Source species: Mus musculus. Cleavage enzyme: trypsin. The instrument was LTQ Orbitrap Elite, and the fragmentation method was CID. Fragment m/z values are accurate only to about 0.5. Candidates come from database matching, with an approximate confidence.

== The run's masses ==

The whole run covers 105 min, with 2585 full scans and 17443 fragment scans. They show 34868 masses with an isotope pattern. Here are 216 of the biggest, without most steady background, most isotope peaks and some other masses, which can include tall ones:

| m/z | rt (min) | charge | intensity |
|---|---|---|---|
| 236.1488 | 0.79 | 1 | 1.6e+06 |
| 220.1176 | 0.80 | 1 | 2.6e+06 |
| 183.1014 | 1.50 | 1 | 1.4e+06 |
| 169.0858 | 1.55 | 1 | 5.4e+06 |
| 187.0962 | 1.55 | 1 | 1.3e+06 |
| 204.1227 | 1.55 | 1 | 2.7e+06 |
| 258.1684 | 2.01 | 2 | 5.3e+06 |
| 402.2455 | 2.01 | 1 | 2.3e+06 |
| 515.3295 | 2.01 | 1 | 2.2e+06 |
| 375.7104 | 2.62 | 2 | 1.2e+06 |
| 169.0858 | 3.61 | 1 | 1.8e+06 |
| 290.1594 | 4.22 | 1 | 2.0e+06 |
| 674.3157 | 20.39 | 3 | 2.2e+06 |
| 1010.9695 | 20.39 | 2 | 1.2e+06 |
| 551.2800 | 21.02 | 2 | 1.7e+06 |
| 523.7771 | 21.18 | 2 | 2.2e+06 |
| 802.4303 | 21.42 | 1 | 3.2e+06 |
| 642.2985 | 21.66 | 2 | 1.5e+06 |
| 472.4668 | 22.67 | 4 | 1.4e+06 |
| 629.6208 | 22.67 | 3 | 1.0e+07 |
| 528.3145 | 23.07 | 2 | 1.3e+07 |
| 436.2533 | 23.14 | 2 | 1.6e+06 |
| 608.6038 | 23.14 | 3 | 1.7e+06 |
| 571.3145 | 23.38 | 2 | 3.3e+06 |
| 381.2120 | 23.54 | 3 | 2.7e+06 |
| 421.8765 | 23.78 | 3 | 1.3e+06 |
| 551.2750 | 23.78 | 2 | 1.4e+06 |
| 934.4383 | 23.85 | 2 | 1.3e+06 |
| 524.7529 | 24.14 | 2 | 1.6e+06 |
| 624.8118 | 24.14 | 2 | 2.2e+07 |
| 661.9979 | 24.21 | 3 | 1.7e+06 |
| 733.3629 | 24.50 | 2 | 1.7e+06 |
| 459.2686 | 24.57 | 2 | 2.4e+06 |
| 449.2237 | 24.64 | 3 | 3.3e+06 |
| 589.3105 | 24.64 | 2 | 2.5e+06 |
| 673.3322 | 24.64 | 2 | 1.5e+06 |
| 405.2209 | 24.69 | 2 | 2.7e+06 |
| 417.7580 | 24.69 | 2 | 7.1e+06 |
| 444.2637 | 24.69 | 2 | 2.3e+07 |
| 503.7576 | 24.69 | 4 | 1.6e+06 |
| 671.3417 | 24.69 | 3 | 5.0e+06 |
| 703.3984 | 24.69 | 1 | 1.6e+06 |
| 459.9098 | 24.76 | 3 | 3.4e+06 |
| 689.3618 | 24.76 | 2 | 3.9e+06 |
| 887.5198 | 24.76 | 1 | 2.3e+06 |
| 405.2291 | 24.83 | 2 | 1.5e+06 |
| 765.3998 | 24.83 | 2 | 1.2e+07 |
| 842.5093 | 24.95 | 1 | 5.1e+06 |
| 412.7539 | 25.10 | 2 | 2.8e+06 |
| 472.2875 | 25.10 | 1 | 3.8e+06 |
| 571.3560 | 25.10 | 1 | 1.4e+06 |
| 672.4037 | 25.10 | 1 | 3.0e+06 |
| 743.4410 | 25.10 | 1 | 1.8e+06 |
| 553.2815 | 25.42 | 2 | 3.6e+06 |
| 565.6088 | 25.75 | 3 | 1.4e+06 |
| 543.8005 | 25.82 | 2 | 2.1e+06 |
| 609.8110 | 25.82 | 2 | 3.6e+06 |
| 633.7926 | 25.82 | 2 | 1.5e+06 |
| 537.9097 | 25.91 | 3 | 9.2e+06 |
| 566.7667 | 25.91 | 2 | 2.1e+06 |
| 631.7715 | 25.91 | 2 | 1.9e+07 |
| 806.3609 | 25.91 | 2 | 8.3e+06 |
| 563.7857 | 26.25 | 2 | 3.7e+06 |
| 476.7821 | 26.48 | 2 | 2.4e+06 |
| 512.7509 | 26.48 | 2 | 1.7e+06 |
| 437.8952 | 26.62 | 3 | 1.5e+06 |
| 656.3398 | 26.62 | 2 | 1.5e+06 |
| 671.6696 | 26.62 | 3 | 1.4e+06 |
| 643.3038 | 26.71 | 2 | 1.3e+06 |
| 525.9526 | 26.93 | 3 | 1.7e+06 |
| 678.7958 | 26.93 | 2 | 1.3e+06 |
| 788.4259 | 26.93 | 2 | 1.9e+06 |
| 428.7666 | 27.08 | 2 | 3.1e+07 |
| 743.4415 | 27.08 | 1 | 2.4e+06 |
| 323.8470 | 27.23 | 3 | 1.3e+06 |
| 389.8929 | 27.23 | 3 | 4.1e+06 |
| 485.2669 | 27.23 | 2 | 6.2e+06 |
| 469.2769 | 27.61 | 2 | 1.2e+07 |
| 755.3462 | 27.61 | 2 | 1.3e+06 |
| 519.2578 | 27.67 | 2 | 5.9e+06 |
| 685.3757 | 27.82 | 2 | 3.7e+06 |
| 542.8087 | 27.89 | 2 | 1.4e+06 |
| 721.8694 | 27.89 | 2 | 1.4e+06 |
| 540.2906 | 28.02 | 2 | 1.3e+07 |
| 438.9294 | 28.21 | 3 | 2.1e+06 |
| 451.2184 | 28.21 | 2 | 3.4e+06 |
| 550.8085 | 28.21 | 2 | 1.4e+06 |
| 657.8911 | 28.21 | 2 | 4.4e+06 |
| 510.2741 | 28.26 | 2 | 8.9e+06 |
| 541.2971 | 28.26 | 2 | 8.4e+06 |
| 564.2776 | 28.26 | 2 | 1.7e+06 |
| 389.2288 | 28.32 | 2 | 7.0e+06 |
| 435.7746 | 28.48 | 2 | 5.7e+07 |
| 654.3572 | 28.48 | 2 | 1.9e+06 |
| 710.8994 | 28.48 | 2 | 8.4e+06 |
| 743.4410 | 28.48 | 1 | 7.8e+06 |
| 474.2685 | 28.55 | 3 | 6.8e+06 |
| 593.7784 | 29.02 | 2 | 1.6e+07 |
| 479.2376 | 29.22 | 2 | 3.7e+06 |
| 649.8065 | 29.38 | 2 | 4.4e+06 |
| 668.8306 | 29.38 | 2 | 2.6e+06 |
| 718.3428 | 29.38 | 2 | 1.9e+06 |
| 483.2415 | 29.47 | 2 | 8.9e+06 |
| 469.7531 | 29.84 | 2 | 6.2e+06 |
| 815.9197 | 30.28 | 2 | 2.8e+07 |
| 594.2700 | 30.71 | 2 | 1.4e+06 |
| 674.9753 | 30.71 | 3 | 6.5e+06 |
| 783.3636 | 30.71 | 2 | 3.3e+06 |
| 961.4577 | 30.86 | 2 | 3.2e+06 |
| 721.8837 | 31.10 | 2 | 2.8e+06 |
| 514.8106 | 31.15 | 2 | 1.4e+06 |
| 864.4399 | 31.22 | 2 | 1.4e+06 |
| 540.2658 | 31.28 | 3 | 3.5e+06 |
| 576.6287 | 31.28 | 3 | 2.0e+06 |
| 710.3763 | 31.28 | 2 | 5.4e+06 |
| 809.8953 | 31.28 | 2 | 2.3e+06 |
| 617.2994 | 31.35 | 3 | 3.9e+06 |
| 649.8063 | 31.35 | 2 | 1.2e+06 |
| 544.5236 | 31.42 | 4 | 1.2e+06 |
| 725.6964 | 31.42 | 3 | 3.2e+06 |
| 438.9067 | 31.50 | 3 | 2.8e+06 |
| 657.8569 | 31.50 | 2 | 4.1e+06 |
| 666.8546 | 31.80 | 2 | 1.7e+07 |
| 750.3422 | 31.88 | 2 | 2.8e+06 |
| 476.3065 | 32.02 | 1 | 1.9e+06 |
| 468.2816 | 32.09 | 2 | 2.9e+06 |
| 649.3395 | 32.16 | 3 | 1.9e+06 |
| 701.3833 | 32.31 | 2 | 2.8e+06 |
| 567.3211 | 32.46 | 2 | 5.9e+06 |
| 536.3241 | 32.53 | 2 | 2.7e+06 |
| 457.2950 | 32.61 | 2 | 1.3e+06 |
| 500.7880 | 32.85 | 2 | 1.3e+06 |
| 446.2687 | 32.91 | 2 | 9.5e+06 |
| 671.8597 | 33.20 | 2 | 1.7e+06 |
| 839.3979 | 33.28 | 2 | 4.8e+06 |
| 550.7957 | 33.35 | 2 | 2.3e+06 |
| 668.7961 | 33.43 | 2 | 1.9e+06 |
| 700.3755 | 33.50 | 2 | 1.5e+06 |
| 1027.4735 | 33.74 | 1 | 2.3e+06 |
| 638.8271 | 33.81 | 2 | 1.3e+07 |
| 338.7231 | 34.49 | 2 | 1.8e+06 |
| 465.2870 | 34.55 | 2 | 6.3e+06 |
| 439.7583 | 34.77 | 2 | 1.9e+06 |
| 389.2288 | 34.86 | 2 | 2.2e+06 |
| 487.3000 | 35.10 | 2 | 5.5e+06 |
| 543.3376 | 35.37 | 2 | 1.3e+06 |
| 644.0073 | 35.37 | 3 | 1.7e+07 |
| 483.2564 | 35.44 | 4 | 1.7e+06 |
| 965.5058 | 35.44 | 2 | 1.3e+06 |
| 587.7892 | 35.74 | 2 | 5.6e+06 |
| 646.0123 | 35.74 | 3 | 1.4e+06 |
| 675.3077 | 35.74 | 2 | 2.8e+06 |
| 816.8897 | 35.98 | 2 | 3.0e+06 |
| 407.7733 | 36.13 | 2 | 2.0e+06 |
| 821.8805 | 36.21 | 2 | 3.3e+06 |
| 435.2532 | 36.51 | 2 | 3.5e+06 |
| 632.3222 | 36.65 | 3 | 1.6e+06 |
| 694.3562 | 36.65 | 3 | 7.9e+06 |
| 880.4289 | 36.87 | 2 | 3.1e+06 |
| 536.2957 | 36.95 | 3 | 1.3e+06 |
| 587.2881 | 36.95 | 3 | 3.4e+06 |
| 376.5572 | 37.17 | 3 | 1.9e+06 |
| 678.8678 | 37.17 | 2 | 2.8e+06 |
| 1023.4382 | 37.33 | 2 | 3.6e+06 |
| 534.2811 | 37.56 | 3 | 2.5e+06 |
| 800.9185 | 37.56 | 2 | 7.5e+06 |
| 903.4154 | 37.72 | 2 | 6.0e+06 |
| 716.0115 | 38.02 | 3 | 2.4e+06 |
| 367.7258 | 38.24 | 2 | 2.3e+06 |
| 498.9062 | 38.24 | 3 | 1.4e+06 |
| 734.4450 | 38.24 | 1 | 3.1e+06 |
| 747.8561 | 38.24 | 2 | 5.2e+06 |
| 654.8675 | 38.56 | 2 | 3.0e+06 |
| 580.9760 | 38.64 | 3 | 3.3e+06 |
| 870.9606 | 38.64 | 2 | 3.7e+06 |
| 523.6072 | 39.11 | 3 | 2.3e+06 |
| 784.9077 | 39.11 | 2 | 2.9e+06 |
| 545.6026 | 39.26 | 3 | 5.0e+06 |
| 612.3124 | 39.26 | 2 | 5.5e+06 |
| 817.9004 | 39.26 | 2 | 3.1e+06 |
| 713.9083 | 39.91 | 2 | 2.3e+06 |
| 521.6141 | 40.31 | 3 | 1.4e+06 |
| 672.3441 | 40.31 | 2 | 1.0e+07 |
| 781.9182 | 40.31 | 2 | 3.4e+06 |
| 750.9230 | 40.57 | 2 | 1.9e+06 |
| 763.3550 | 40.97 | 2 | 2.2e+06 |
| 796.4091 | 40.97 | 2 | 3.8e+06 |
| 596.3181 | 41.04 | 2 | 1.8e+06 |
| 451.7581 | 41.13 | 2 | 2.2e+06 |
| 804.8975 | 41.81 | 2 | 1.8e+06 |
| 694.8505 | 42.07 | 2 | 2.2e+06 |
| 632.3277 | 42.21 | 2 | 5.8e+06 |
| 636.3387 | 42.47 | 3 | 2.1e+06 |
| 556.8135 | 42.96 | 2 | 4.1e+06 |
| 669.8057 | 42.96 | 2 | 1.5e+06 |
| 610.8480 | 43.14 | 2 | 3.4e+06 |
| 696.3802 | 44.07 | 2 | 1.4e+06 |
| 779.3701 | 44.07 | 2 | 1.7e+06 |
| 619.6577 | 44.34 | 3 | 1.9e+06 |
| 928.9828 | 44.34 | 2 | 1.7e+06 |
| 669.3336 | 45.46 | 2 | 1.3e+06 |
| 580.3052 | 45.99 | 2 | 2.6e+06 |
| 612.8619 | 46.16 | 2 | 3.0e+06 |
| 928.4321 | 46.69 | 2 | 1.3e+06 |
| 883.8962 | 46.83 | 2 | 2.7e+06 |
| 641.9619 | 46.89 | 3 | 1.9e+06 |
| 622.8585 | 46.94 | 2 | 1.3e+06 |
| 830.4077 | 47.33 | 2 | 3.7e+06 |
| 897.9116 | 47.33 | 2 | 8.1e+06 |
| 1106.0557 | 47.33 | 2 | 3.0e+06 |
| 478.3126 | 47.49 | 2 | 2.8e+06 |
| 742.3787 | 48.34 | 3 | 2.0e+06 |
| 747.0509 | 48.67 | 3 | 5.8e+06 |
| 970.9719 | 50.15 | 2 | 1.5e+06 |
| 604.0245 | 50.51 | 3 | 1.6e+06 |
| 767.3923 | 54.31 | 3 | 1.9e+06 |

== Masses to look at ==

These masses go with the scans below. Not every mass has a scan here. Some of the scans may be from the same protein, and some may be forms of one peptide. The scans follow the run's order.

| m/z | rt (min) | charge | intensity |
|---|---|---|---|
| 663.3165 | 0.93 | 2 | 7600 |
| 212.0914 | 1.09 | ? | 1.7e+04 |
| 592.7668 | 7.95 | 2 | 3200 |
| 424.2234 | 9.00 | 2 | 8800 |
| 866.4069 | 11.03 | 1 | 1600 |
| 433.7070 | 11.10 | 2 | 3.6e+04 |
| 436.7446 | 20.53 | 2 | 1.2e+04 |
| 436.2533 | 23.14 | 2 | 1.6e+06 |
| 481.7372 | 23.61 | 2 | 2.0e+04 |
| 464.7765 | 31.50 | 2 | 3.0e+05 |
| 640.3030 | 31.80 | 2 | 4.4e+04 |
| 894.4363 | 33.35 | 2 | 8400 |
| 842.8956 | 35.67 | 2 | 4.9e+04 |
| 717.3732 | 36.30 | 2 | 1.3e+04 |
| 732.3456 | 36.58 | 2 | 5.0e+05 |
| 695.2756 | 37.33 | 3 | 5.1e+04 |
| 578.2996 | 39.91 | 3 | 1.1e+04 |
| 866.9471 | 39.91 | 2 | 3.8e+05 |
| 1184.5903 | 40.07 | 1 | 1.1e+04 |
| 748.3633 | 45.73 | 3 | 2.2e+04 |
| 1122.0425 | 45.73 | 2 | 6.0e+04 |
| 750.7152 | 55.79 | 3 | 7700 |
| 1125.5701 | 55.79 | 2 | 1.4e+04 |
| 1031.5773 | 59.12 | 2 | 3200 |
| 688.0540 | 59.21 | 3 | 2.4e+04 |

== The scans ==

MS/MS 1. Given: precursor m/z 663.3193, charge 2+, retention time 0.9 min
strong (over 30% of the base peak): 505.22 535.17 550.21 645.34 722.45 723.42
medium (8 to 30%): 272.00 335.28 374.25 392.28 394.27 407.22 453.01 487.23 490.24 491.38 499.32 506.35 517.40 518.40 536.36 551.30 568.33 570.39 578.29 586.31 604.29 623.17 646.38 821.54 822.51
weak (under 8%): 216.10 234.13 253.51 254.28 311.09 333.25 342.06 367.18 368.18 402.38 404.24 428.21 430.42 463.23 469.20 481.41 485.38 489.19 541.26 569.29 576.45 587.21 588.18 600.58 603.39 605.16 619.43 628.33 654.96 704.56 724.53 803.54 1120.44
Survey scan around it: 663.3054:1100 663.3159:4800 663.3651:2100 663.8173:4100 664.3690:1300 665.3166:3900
Assignment: STTNTVGSSGTTGR
P(correct): 99%
Source protein: Protein MENT (Ment, Q569E4)
Peak annotations:
333.25,y3+
404.24,b4+
453.01,y10-H2O++
487.23,b5-H2O+
491.38,y5+
505.22,b5+
506.35,b5+ iso1
576.45,a6+
578.29,y6+
586.31,b6-H2O+
587.21,b6-H2O+ iso1
604.29,b6+
704.56,y8-H2O+
722.45,y8+
723.42,y8+ iso1
803.54,y9-H2O+
821.54,y9+

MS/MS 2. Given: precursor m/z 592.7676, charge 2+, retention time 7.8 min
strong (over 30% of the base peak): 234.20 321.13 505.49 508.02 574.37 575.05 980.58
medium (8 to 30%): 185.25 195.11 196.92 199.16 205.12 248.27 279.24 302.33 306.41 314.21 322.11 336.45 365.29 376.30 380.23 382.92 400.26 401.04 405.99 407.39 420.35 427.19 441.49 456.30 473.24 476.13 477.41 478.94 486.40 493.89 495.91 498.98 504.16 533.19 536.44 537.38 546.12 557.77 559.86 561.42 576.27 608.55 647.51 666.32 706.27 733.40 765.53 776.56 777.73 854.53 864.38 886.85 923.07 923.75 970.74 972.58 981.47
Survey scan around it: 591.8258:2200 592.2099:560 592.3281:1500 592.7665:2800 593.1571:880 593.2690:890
Assignment: GM[Oxidation]GGAM[Oxidation]DLVSSK
P(correct): 99%
Source protein: Succinyl-CoA:3-ketoacid coenzyme A transferase 2A, mitochondrial (Oxct2a, Q9JJN4) (or a close relative)
Peak annotations:
205.12,b2+
234.20,y2+ or a3+
321.13,y3+
420.35,y4+
533.19,y5+
765.53,b8+
864.38,b9+
980.58,y10+
981.47,y10+ iso1

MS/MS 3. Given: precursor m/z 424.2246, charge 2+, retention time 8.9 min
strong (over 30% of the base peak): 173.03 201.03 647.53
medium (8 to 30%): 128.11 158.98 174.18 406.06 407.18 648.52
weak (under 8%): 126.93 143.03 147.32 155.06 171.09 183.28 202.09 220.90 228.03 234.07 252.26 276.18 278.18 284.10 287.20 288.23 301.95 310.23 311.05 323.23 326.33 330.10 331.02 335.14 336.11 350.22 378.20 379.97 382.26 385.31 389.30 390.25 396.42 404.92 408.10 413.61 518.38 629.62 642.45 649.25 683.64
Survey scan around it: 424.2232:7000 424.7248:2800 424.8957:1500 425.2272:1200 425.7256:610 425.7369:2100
Assignment: LSEEIEK
P(correct): 40%
Next best: SLEIEEK, 15%
The evidence is split between these peptides.
Peak annotations for the leading candidate:
147.32,y1+
173.03,a2+
201.03,b2+
276.18,y2+
330.10,b3+
389.30,y3+
390.25,y3+ iso1
518.38,y4+
647.53,y5+
648.52,y5+ iso1

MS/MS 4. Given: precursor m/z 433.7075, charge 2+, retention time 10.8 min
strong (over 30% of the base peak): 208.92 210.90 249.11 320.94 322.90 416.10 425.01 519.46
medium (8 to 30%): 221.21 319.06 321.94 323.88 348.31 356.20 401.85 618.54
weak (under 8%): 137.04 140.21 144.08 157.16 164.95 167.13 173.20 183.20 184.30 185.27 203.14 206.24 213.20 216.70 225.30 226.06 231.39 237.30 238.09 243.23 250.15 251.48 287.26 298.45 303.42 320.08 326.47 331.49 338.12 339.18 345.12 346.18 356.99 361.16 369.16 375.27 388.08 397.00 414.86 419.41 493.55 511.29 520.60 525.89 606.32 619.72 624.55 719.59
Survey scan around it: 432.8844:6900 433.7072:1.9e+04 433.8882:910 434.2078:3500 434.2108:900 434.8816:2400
Assignment: M[Oxidation]TVYLHS
P(correct): 99%
Source protein: Succinyl-CoA:3-ketoacid coenzyme A transferase 2A, mitochondrial (Oxct2a, Q9JJN4) (or a close relative)
Peak annotations:
221.21,a2+
225.30,y2-H2O+
243.23,y2+
249.11,b2+
348.31,b3+
356.20,y3+
425.01,p-H2O++
519.46,y4+
520.60,y4+ iso1
618.54,y5+
619.72,y5+ iso1
624.55,b5+
719.59,y6+

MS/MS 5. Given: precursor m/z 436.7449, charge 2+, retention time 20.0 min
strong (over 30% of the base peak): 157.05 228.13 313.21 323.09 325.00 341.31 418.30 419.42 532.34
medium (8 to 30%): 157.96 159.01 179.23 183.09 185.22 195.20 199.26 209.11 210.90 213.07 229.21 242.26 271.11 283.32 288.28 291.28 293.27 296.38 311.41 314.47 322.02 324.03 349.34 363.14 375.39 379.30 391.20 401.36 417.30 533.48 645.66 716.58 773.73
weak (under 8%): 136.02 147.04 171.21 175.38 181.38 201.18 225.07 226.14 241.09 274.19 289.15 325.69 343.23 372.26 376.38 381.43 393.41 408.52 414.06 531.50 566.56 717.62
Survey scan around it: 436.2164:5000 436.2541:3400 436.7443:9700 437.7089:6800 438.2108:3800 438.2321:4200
Assignment: VGALN[Deamidated]ELR
P(correct): 90%
Source protein: Protein MENT (Ment, Q569E4)
Peak annotations:
157.05,b2+
175.38,y1+
228.13,b3+
288.28,y2+
323.09,y5++ or b4-H2O+
341.31,b4+
417.30,y3+
532.34,y4+
533.48,y4+ iso1
645.66,y5+
716.58,y6+
717.62,y6+ iso1
773.73,y7+

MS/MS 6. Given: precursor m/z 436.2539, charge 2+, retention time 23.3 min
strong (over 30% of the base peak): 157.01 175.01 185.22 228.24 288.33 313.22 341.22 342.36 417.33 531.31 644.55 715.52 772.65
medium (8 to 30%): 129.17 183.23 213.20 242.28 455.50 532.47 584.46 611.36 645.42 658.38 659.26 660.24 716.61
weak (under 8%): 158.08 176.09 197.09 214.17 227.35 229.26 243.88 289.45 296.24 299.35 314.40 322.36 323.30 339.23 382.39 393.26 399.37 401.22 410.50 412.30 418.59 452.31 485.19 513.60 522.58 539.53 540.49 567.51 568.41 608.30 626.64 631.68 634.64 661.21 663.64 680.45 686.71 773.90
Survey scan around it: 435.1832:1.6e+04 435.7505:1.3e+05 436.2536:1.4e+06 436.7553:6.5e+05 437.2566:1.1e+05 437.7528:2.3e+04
Relative to scan 5, this peptide measures about 0.98 Da lighter. Recurring here: scan 5's b2+, b3+, b4+, y1+, y2+ and y3+.
Assignment: VGALNELR
P(correct): 99%
Source protein: Protein MENT (Ment, Q569E4)
Peak annotations:
129.17,a2+
157.01,b2+
175.01,y1+
228.24,b3+
288.33,y2+
341.22,b4+
399.37,y3-H2O+
417.33,y3+
455.50,b5+
531.31,y4+
532.47,y4+ iso1
567.51,b6-NH3+
584.46,b6+
644.55,y5+
680.45,b7-NH3+
715.52,y6+
716.61,y6+ iso1
772.65,y7+

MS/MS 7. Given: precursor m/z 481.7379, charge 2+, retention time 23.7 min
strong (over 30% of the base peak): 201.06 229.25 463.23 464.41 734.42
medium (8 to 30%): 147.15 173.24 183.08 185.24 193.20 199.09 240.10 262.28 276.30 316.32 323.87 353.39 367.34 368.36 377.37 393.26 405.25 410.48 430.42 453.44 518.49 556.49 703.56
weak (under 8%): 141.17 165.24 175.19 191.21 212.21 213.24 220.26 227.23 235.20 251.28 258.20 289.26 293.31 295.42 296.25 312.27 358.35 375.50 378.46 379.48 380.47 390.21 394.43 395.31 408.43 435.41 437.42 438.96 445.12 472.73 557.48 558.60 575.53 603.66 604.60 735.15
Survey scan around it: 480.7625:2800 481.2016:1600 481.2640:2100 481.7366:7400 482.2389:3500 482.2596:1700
Assignment: DLSELEEK
P(correct): 98%
Source protein: Leucine carboxyl methyltransferase 1 (Lcmt1, A2RTH5)
Peak annotations:
147.15,y1+
201.06,a2+
229.25,b2+
258.20,y2-H2O+
276.30,y2+
316.32,b3+
405.25,y3+
518.49,y4+
734.42,y6+

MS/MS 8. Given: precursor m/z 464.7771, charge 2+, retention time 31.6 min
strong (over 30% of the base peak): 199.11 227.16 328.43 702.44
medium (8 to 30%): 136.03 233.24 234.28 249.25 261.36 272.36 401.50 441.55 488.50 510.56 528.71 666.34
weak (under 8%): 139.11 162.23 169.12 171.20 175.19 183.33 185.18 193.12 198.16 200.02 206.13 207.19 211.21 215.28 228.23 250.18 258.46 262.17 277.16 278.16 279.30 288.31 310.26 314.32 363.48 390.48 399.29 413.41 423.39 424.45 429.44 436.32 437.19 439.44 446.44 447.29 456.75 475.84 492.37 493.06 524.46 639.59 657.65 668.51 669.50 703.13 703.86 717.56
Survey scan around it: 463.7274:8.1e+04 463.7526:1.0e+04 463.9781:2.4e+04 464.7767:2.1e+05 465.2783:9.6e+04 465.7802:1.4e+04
Assignment: LITLSEPR
P(correct): 98%
Source protein: Succinyl-CoA:3-ketoacid coenzyme A transferase 2A, mitochondrial (Oxct2a, Q9JJN4) (or a close relative)
Peak annotations:
175.19,y1+
199.11,a2+
227.16,b2+
272.36,y2+
328.43,b3+
401.50,y3+
441.55,b4+
488.50,y4+
510.56,b5-H2O+
528.71,b5+
639.59,b6-H2O+
657.65,b6+
702.44,y6+

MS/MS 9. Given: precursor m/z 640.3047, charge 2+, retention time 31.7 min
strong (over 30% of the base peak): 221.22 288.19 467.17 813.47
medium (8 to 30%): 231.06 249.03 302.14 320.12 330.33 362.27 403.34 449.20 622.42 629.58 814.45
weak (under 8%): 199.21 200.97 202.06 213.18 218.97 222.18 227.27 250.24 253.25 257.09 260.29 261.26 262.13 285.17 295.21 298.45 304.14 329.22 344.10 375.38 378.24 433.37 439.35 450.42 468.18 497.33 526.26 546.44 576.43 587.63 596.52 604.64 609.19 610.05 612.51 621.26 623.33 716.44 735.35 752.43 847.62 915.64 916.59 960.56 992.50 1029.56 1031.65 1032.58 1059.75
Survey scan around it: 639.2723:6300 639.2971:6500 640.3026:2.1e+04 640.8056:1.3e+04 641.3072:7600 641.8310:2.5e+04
Assignment: FTAM[Oxidation]PSPEDLR
P(correct): 99%
Source protein: Protein MENT (Ment, Q569E4)
Peak annotations:
221.22,a2+
231.06,b2-H2O+
249.03,b2+
288.19,y2+
302.14,b3-H2O+
320.12,b3+
403.34,y3+
449.20,b4-H2O+
467.17,b4+
468.18,b4+ iso1
629.58,y5+
716.44,y6+
813.47,y7+
814.45,y7+ iso1
960.56,y8+
992.50,b9+

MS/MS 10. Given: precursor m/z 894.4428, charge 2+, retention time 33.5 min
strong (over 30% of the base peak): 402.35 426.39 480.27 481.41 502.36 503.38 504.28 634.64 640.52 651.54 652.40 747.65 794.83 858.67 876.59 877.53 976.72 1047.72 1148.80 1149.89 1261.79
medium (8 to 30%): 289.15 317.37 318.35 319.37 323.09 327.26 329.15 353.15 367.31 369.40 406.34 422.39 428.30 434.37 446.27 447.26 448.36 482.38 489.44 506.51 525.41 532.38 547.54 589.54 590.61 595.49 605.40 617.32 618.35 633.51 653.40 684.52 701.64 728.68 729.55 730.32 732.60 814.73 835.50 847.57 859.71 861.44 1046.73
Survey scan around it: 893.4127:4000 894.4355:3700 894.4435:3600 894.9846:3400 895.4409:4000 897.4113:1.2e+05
Assignment: DVSPQLTAEDNETLQK
P(correct): 90%
Source protein: RIKEN cDNA 4933424G06 gene (4933424G06Rik, A0A140LIP3)
Peak annotations:
489.44,y4+
640.52,b6+
732.60,y6+
847.57,y7+
976.72,y8+
1047.72,y9+
1148.80,y10+
1149.89,y10+ iso1
1261.79,y11+

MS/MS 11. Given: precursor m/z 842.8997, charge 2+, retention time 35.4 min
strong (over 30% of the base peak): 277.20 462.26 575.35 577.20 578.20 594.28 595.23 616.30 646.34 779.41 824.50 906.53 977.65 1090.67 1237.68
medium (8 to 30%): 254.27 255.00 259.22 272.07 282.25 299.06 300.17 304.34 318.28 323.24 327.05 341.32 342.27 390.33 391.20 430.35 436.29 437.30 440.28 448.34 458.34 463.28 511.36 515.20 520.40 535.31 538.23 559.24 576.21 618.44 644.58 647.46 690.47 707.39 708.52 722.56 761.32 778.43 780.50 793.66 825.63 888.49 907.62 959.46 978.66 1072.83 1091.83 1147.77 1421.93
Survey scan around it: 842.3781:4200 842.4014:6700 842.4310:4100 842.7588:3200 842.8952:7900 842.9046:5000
Assignment: no peptide assigned

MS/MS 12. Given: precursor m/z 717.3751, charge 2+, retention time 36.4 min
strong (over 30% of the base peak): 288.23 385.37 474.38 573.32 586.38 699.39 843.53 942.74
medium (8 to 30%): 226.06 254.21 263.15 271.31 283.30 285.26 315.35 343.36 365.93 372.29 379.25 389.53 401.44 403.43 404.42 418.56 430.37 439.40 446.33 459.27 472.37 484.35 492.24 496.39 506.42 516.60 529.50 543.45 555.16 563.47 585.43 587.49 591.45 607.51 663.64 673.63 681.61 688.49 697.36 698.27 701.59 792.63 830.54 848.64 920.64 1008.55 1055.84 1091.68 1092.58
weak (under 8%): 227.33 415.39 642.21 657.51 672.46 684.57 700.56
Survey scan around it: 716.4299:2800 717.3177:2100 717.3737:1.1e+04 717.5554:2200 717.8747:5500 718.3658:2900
Assignment: GYGTLVQEGGSPIR
P(correct): 99%
Source protein: Succinyl-CoA:3-ketoacid coenzyme A transferase 2A, mitochondrial (Oxct2a, Q9JJN4) (or a close relative)
Peak annotations:
271.31,y2-NH3+
288.23,y2+
379.25,b4+
385.37,y3+
472.37,y4+
474.38,b5-H2O+
492.24,b5+
529.50,y5+
563.47,a6+
573.32,b6-H2O+
586.38,y6+
587.49,y6+ iso1
591.45,b6+
607.51,y12++
830.54,b8-H2O+
843.53,y8+
848.64,b8+
942.74,y9+

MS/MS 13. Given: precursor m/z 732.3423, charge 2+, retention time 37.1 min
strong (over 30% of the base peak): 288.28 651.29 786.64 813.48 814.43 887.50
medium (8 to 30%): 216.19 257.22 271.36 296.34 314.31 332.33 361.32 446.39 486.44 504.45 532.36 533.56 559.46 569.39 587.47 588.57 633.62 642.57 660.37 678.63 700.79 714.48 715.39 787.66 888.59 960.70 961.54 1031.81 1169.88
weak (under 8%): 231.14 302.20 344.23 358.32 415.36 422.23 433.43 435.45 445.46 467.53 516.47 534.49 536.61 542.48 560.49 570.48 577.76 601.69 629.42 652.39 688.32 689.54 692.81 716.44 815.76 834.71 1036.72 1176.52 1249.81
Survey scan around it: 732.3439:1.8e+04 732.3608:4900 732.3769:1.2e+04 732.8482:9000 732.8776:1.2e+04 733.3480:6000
Relative to scan 9, this peptide measures about 184.08 Da heavier. Recurring here: that scan's y2+, y5+, y7+ and y8+. Shifted by that mass: that scan's b2+ to 433.43 (b4+ here), b3+ to 504.45 (b5+ here), b4+ to 651.29 (b6+ here), b9+ to 1176.52 (b11+ here).
Assignment: PSFTAM[Oxidation]PSPEDLR
P(correct): 99%
Source protein: Protein MENT (Ment, Q569E4)
Peak annotations:
271.36,y2-NH3+
288.28,y2+
314.31,b3-H2O+
332.33,b3+
415.36,b4-H2O+
433.43,b4+
486.44,b5-H2O+
504.45,b5+
516.47,y9++
532.36,y4+
629.42,y5+
651.29,b6+
652.39,b6+ iso1
813.48,y7+
814.43,y7+ iso1
960.70,y8+
1031.81,y9+
1176.52,b11+

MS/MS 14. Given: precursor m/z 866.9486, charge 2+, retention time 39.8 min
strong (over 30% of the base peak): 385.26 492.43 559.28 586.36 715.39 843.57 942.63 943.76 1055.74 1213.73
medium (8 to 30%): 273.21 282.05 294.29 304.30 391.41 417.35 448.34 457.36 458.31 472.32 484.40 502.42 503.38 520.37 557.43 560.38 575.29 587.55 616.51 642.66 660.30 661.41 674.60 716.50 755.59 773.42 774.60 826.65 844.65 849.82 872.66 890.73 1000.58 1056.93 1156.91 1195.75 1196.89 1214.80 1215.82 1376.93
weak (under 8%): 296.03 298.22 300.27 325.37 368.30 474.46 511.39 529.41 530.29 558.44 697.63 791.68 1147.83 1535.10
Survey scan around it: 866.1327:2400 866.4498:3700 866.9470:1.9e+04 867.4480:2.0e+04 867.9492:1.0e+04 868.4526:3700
Compared with scan 12, this peptide measures about 299.15 Da heavier. The peaks in common include scan 12's y3+, y4+, y5+, y6+, y8+ and y9+. Moved by the same mass: that scan's b5+ to 791.68 (b8+ here), b6+ to 890.73 (b9+ here), b8+ to 1147.83 (b11+ here).
Assignment: TPTGYGTLVQEGGSPIR
P(correct): 99%
Source protein: Succinyl-CoA:3-ketoacid coenzyme A transferase 2A, mitochondrial (Oxct2a, Q9JJN4) (or a close relative)
Peak annotations:
300.27,b3+
368.30,y3-NH3+
385.26,y3+
472.32,y4+
492.43,a5+
502.42,b5-H2O+
503.38,b5-H2O+ iso1
511.39,y5-H2O+
520.37,b5+
529.41,y5+
559.28,b6-H2O+
560.38,b6-H2O+ iso1
586.36,y6+
587.55,y6+ iso1
660.30,b7-H2O+
661.41,b7-H2O+ iso1
697.63,y7-H2O+
715.39,y7+
716.50,y7+ iso1
773.42,b8-H2O+
791.68,b8+
843.57,y8+
844.65,y8+ iso1
872.66,b9-H2O+
890.73,b9+
942.63,y9+
943.76,y9+ iso1
1000.58,b10-H2O+
1055.74,y10+
1056.93,y10+ iso1
1147.83,b11+
1156.91,y11+
1195.75,y12-H2O+
1196.89,y12-H2O+ iso1
1213.73,y12+
1214.80,y12+ iso1
1376.93,y13+
1535.10,y15+

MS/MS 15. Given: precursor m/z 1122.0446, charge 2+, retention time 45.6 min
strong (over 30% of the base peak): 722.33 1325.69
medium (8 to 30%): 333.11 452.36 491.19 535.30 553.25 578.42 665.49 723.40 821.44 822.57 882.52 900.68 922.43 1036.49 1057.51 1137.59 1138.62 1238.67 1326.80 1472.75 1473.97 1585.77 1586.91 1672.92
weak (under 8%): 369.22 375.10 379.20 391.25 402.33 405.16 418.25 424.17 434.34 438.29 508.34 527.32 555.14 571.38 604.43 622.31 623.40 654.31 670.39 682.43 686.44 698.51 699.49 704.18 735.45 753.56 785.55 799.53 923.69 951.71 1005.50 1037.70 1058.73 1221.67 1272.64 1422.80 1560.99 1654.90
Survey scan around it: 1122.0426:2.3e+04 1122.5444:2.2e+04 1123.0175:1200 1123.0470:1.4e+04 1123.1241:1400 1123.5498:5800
Against scan 1, this peptide measures about 917.45 Da heavier. Recurring here: that scan's y3+, y5+, y6+, y8+ and y9+. Moved by the same mass: that scan's b5+ to 1422.80 (b14+ here).
Assignment: TTN[Deamidated]GPVSLFSTTNTVGSSGTTGR
P(correct): 95%
Source protein: Protein MENT (Ment, Q569E4)
Peak annotations:
333.11,y3+
375.10,b4+
434.34,y4+
491.19,y5+
553.25,b6-H2O+
571.38,b6+
578.42,y6+
665.49,y7+
722.33,y8+
723.40,y8+ iso1
753.56,b8-H2O+
821.44,y9+
822.57,y9+ iso1
900.68,b9-H2O+
922.43,y10+
1005.50,b10+
1036.49,y11+
1137.59,y12+
1138.62,y12+ iso1
1221.67,y13-NH3+
1238.67,y13+
1325.69,y14+
1326.80,y14+ iso1
1422.80,b14+
1472.75,y15+
1560.99,b16-H2O+
1585.77,y16+
1586.91,y16+ iso1
1654.90,y17-H2O+
1672.92,y17+

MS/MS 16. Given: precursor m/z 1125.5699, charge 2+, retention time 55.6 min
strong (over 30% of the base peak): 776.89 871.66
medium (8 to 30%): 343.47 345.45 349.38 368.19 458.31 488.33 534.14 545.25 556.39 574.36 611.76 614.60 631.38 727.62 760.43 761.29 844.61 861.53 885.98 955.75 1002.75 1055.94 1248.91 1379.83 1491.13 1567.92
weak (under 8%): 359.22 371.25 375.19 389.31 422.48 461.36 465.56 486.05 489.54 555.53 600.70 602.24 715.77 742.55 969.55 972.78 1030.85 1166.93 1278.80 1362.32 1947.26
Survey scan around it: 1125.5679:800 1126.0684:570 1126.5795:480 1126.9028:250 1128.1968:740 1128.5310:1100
Assignment: LYLAGELELEM[Oxidation]TPQGTLAER
P(correct): 90%
Source protein: Succinyl-CoA:3-ketoacid coenzyme A transferase 2A, mitochondrial (Oxct2a, Q9JJN4) (or a close relative)
Peak annotations:
375.19,y3+
461.36,b4+
488.33,y4+
742.55,b7-H2O+
760.43,b7+
861.53,a8+
871.66,y8+
955.75,y9-NH3+
972.78,y9+
1002.75,b9+
1248.91,y11+
1278.80,b11+
1379.83,b12+
1491.13,y13+
1947.26,b18+

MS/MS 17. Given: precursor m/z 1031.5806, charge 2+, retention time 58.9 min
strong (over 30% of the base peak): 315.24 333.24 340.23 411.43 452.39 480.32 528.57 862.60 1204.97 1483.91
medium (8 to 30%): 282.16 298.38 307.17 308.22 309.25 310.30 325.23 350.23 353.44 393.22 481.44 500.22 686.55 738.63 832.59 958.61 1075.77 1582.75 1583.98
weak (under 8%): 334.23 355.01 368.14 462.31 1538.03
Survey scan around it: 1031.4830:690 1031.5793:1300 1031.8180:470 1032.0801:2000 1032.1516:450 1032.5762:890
Assignment: RPILPPTSPSPSPALAFWK
P(correct): 90%
Source protein: Protein MENT (Ment, Q569E4)
Peak annotations:
315.24,y2-H2O+
333.24,y2+
350.23,b3-NH3+
452.39,a4+
480.32,y3+
481.44,y3+ iso1
832.59,y7+
862.60,b8+
958.61,b18++
1483.91,a15+
1582.75,y15+

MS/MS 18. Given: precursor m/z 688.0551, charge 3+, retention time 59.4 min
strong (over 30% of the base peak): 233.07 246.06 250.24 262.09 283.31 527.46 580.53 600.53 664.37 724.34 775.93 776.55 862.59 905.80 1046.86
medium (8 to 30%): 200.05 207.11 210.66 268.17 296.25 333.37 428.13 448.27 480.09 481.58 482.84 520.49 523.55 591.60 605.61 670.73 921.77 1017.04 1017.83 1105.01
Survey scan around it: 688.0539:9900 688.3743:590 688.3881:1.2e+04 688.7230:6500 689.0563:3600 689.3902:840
Assignment: RPILPPTSPSPSPALAFWK
P(correct): 90%
Source protein: Protein MENT (Ment, Q569E4)
Peak annotations:
333.37,y2+
664.37,y5+
862.59,b8+
1046.86,b10+

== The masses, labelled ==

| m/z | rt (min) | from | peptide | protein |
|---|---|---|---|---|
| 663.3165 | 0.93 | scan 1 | STTNTVGSSGTTGR | Ment |
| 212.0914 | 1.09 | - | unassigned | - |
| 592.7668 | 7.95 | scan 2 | GM[Oxidation]GGAM[Oxidation]DLVSSK | Oxct2a (or a close relative) |
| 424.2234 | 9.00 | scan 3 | LSEEIEK (only a guess) | - |
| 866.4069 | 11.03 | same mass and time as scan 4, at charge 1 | M[Oxidation]TVYLHS | Oxct2a (or a close relative) |
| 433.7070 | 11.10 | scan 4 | M[Oxidation]TVYLHS | Oxct2a (or a close relative) |
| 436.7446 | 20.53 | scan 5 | VGALN[Deamidated]ELR | Ment |
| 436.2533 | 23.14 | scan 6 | VGALNELR | Ment |
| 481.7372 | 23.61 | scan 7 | DLSELEEK | Lcmt1 |
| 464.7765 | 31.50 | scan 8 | LITLSEPR | Oxct2a (or a close relative) |
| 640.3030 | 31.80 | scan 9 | FTAM[Oxidation]PSPEDLR | Ment |
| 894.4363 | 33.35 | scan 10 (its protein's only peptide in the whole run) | DVSPQLTAEDNETLQK | RIKEN cDNA 4933424G06 gene (A0A140LIP3) (rests on one peptide) |
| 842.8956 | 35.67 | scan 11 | unassigned | - |
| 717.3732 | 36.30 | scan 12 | GYGTLVQEGGSPIR | Oxct2a (or a close relative) |
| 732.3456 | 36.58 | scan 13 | PSFTAM[Oxidation]PSPEDLR | Ment |
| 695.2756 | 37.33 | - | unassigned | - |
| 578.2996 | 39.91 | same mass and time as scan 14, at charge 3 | TPTGYGTLVQEGGSPIR | Oxct2a (or a close relative) |
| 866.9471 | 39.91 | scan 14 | TPTGYGTLVQEGGSPIR | Oxct2a (or a close relative) |
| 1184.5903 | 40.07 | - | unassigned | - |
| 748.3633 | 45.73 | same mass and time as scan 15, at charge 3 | TTN[Deamidated]GPVSLFSTTNTVGSSGTTGR | Ment |
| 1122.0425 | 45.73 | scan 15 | TTN[Deamidated]GPVSLFSTTNTVGSSGTTGR | Ment |
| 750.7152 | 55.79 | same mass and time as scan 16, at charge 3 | LYLAGELELEM[Oxidation]TPQGTLAER | Oxct2a (or a close relative) |
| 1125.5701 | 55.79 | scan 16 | LYLAGELELEM[Oxidation]TPQGTLAER | Oxct2a (or a close relative) |
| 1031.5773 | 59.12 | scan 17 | RPILPPTSPSPSPALAFWK | Ment |
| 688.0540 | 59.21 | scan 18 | RPILPPTSPSPSPALAFWK | Ment |

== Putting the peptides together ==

- Scans 1, 5, 6, 9, 13, 15, 17 and 18: 6 peptides of Protein MENT (Ment, Q569E4). These scans cover residues 125-147, 197-209, 244-251 and 304-322 of its 350 residues.
- Scans 2, 4, 8, 12, 14 and 16: 6 peptides of Succinyl-CoA:3-ketoacid coenzyme A transferase 2A, mitochondrial (Oxct2a, Q9JJN4). These scans cover residues 125-144, 157-173, 180-187, 335-341 and 420-431 of its 520 residues. Each could also come from a close relative.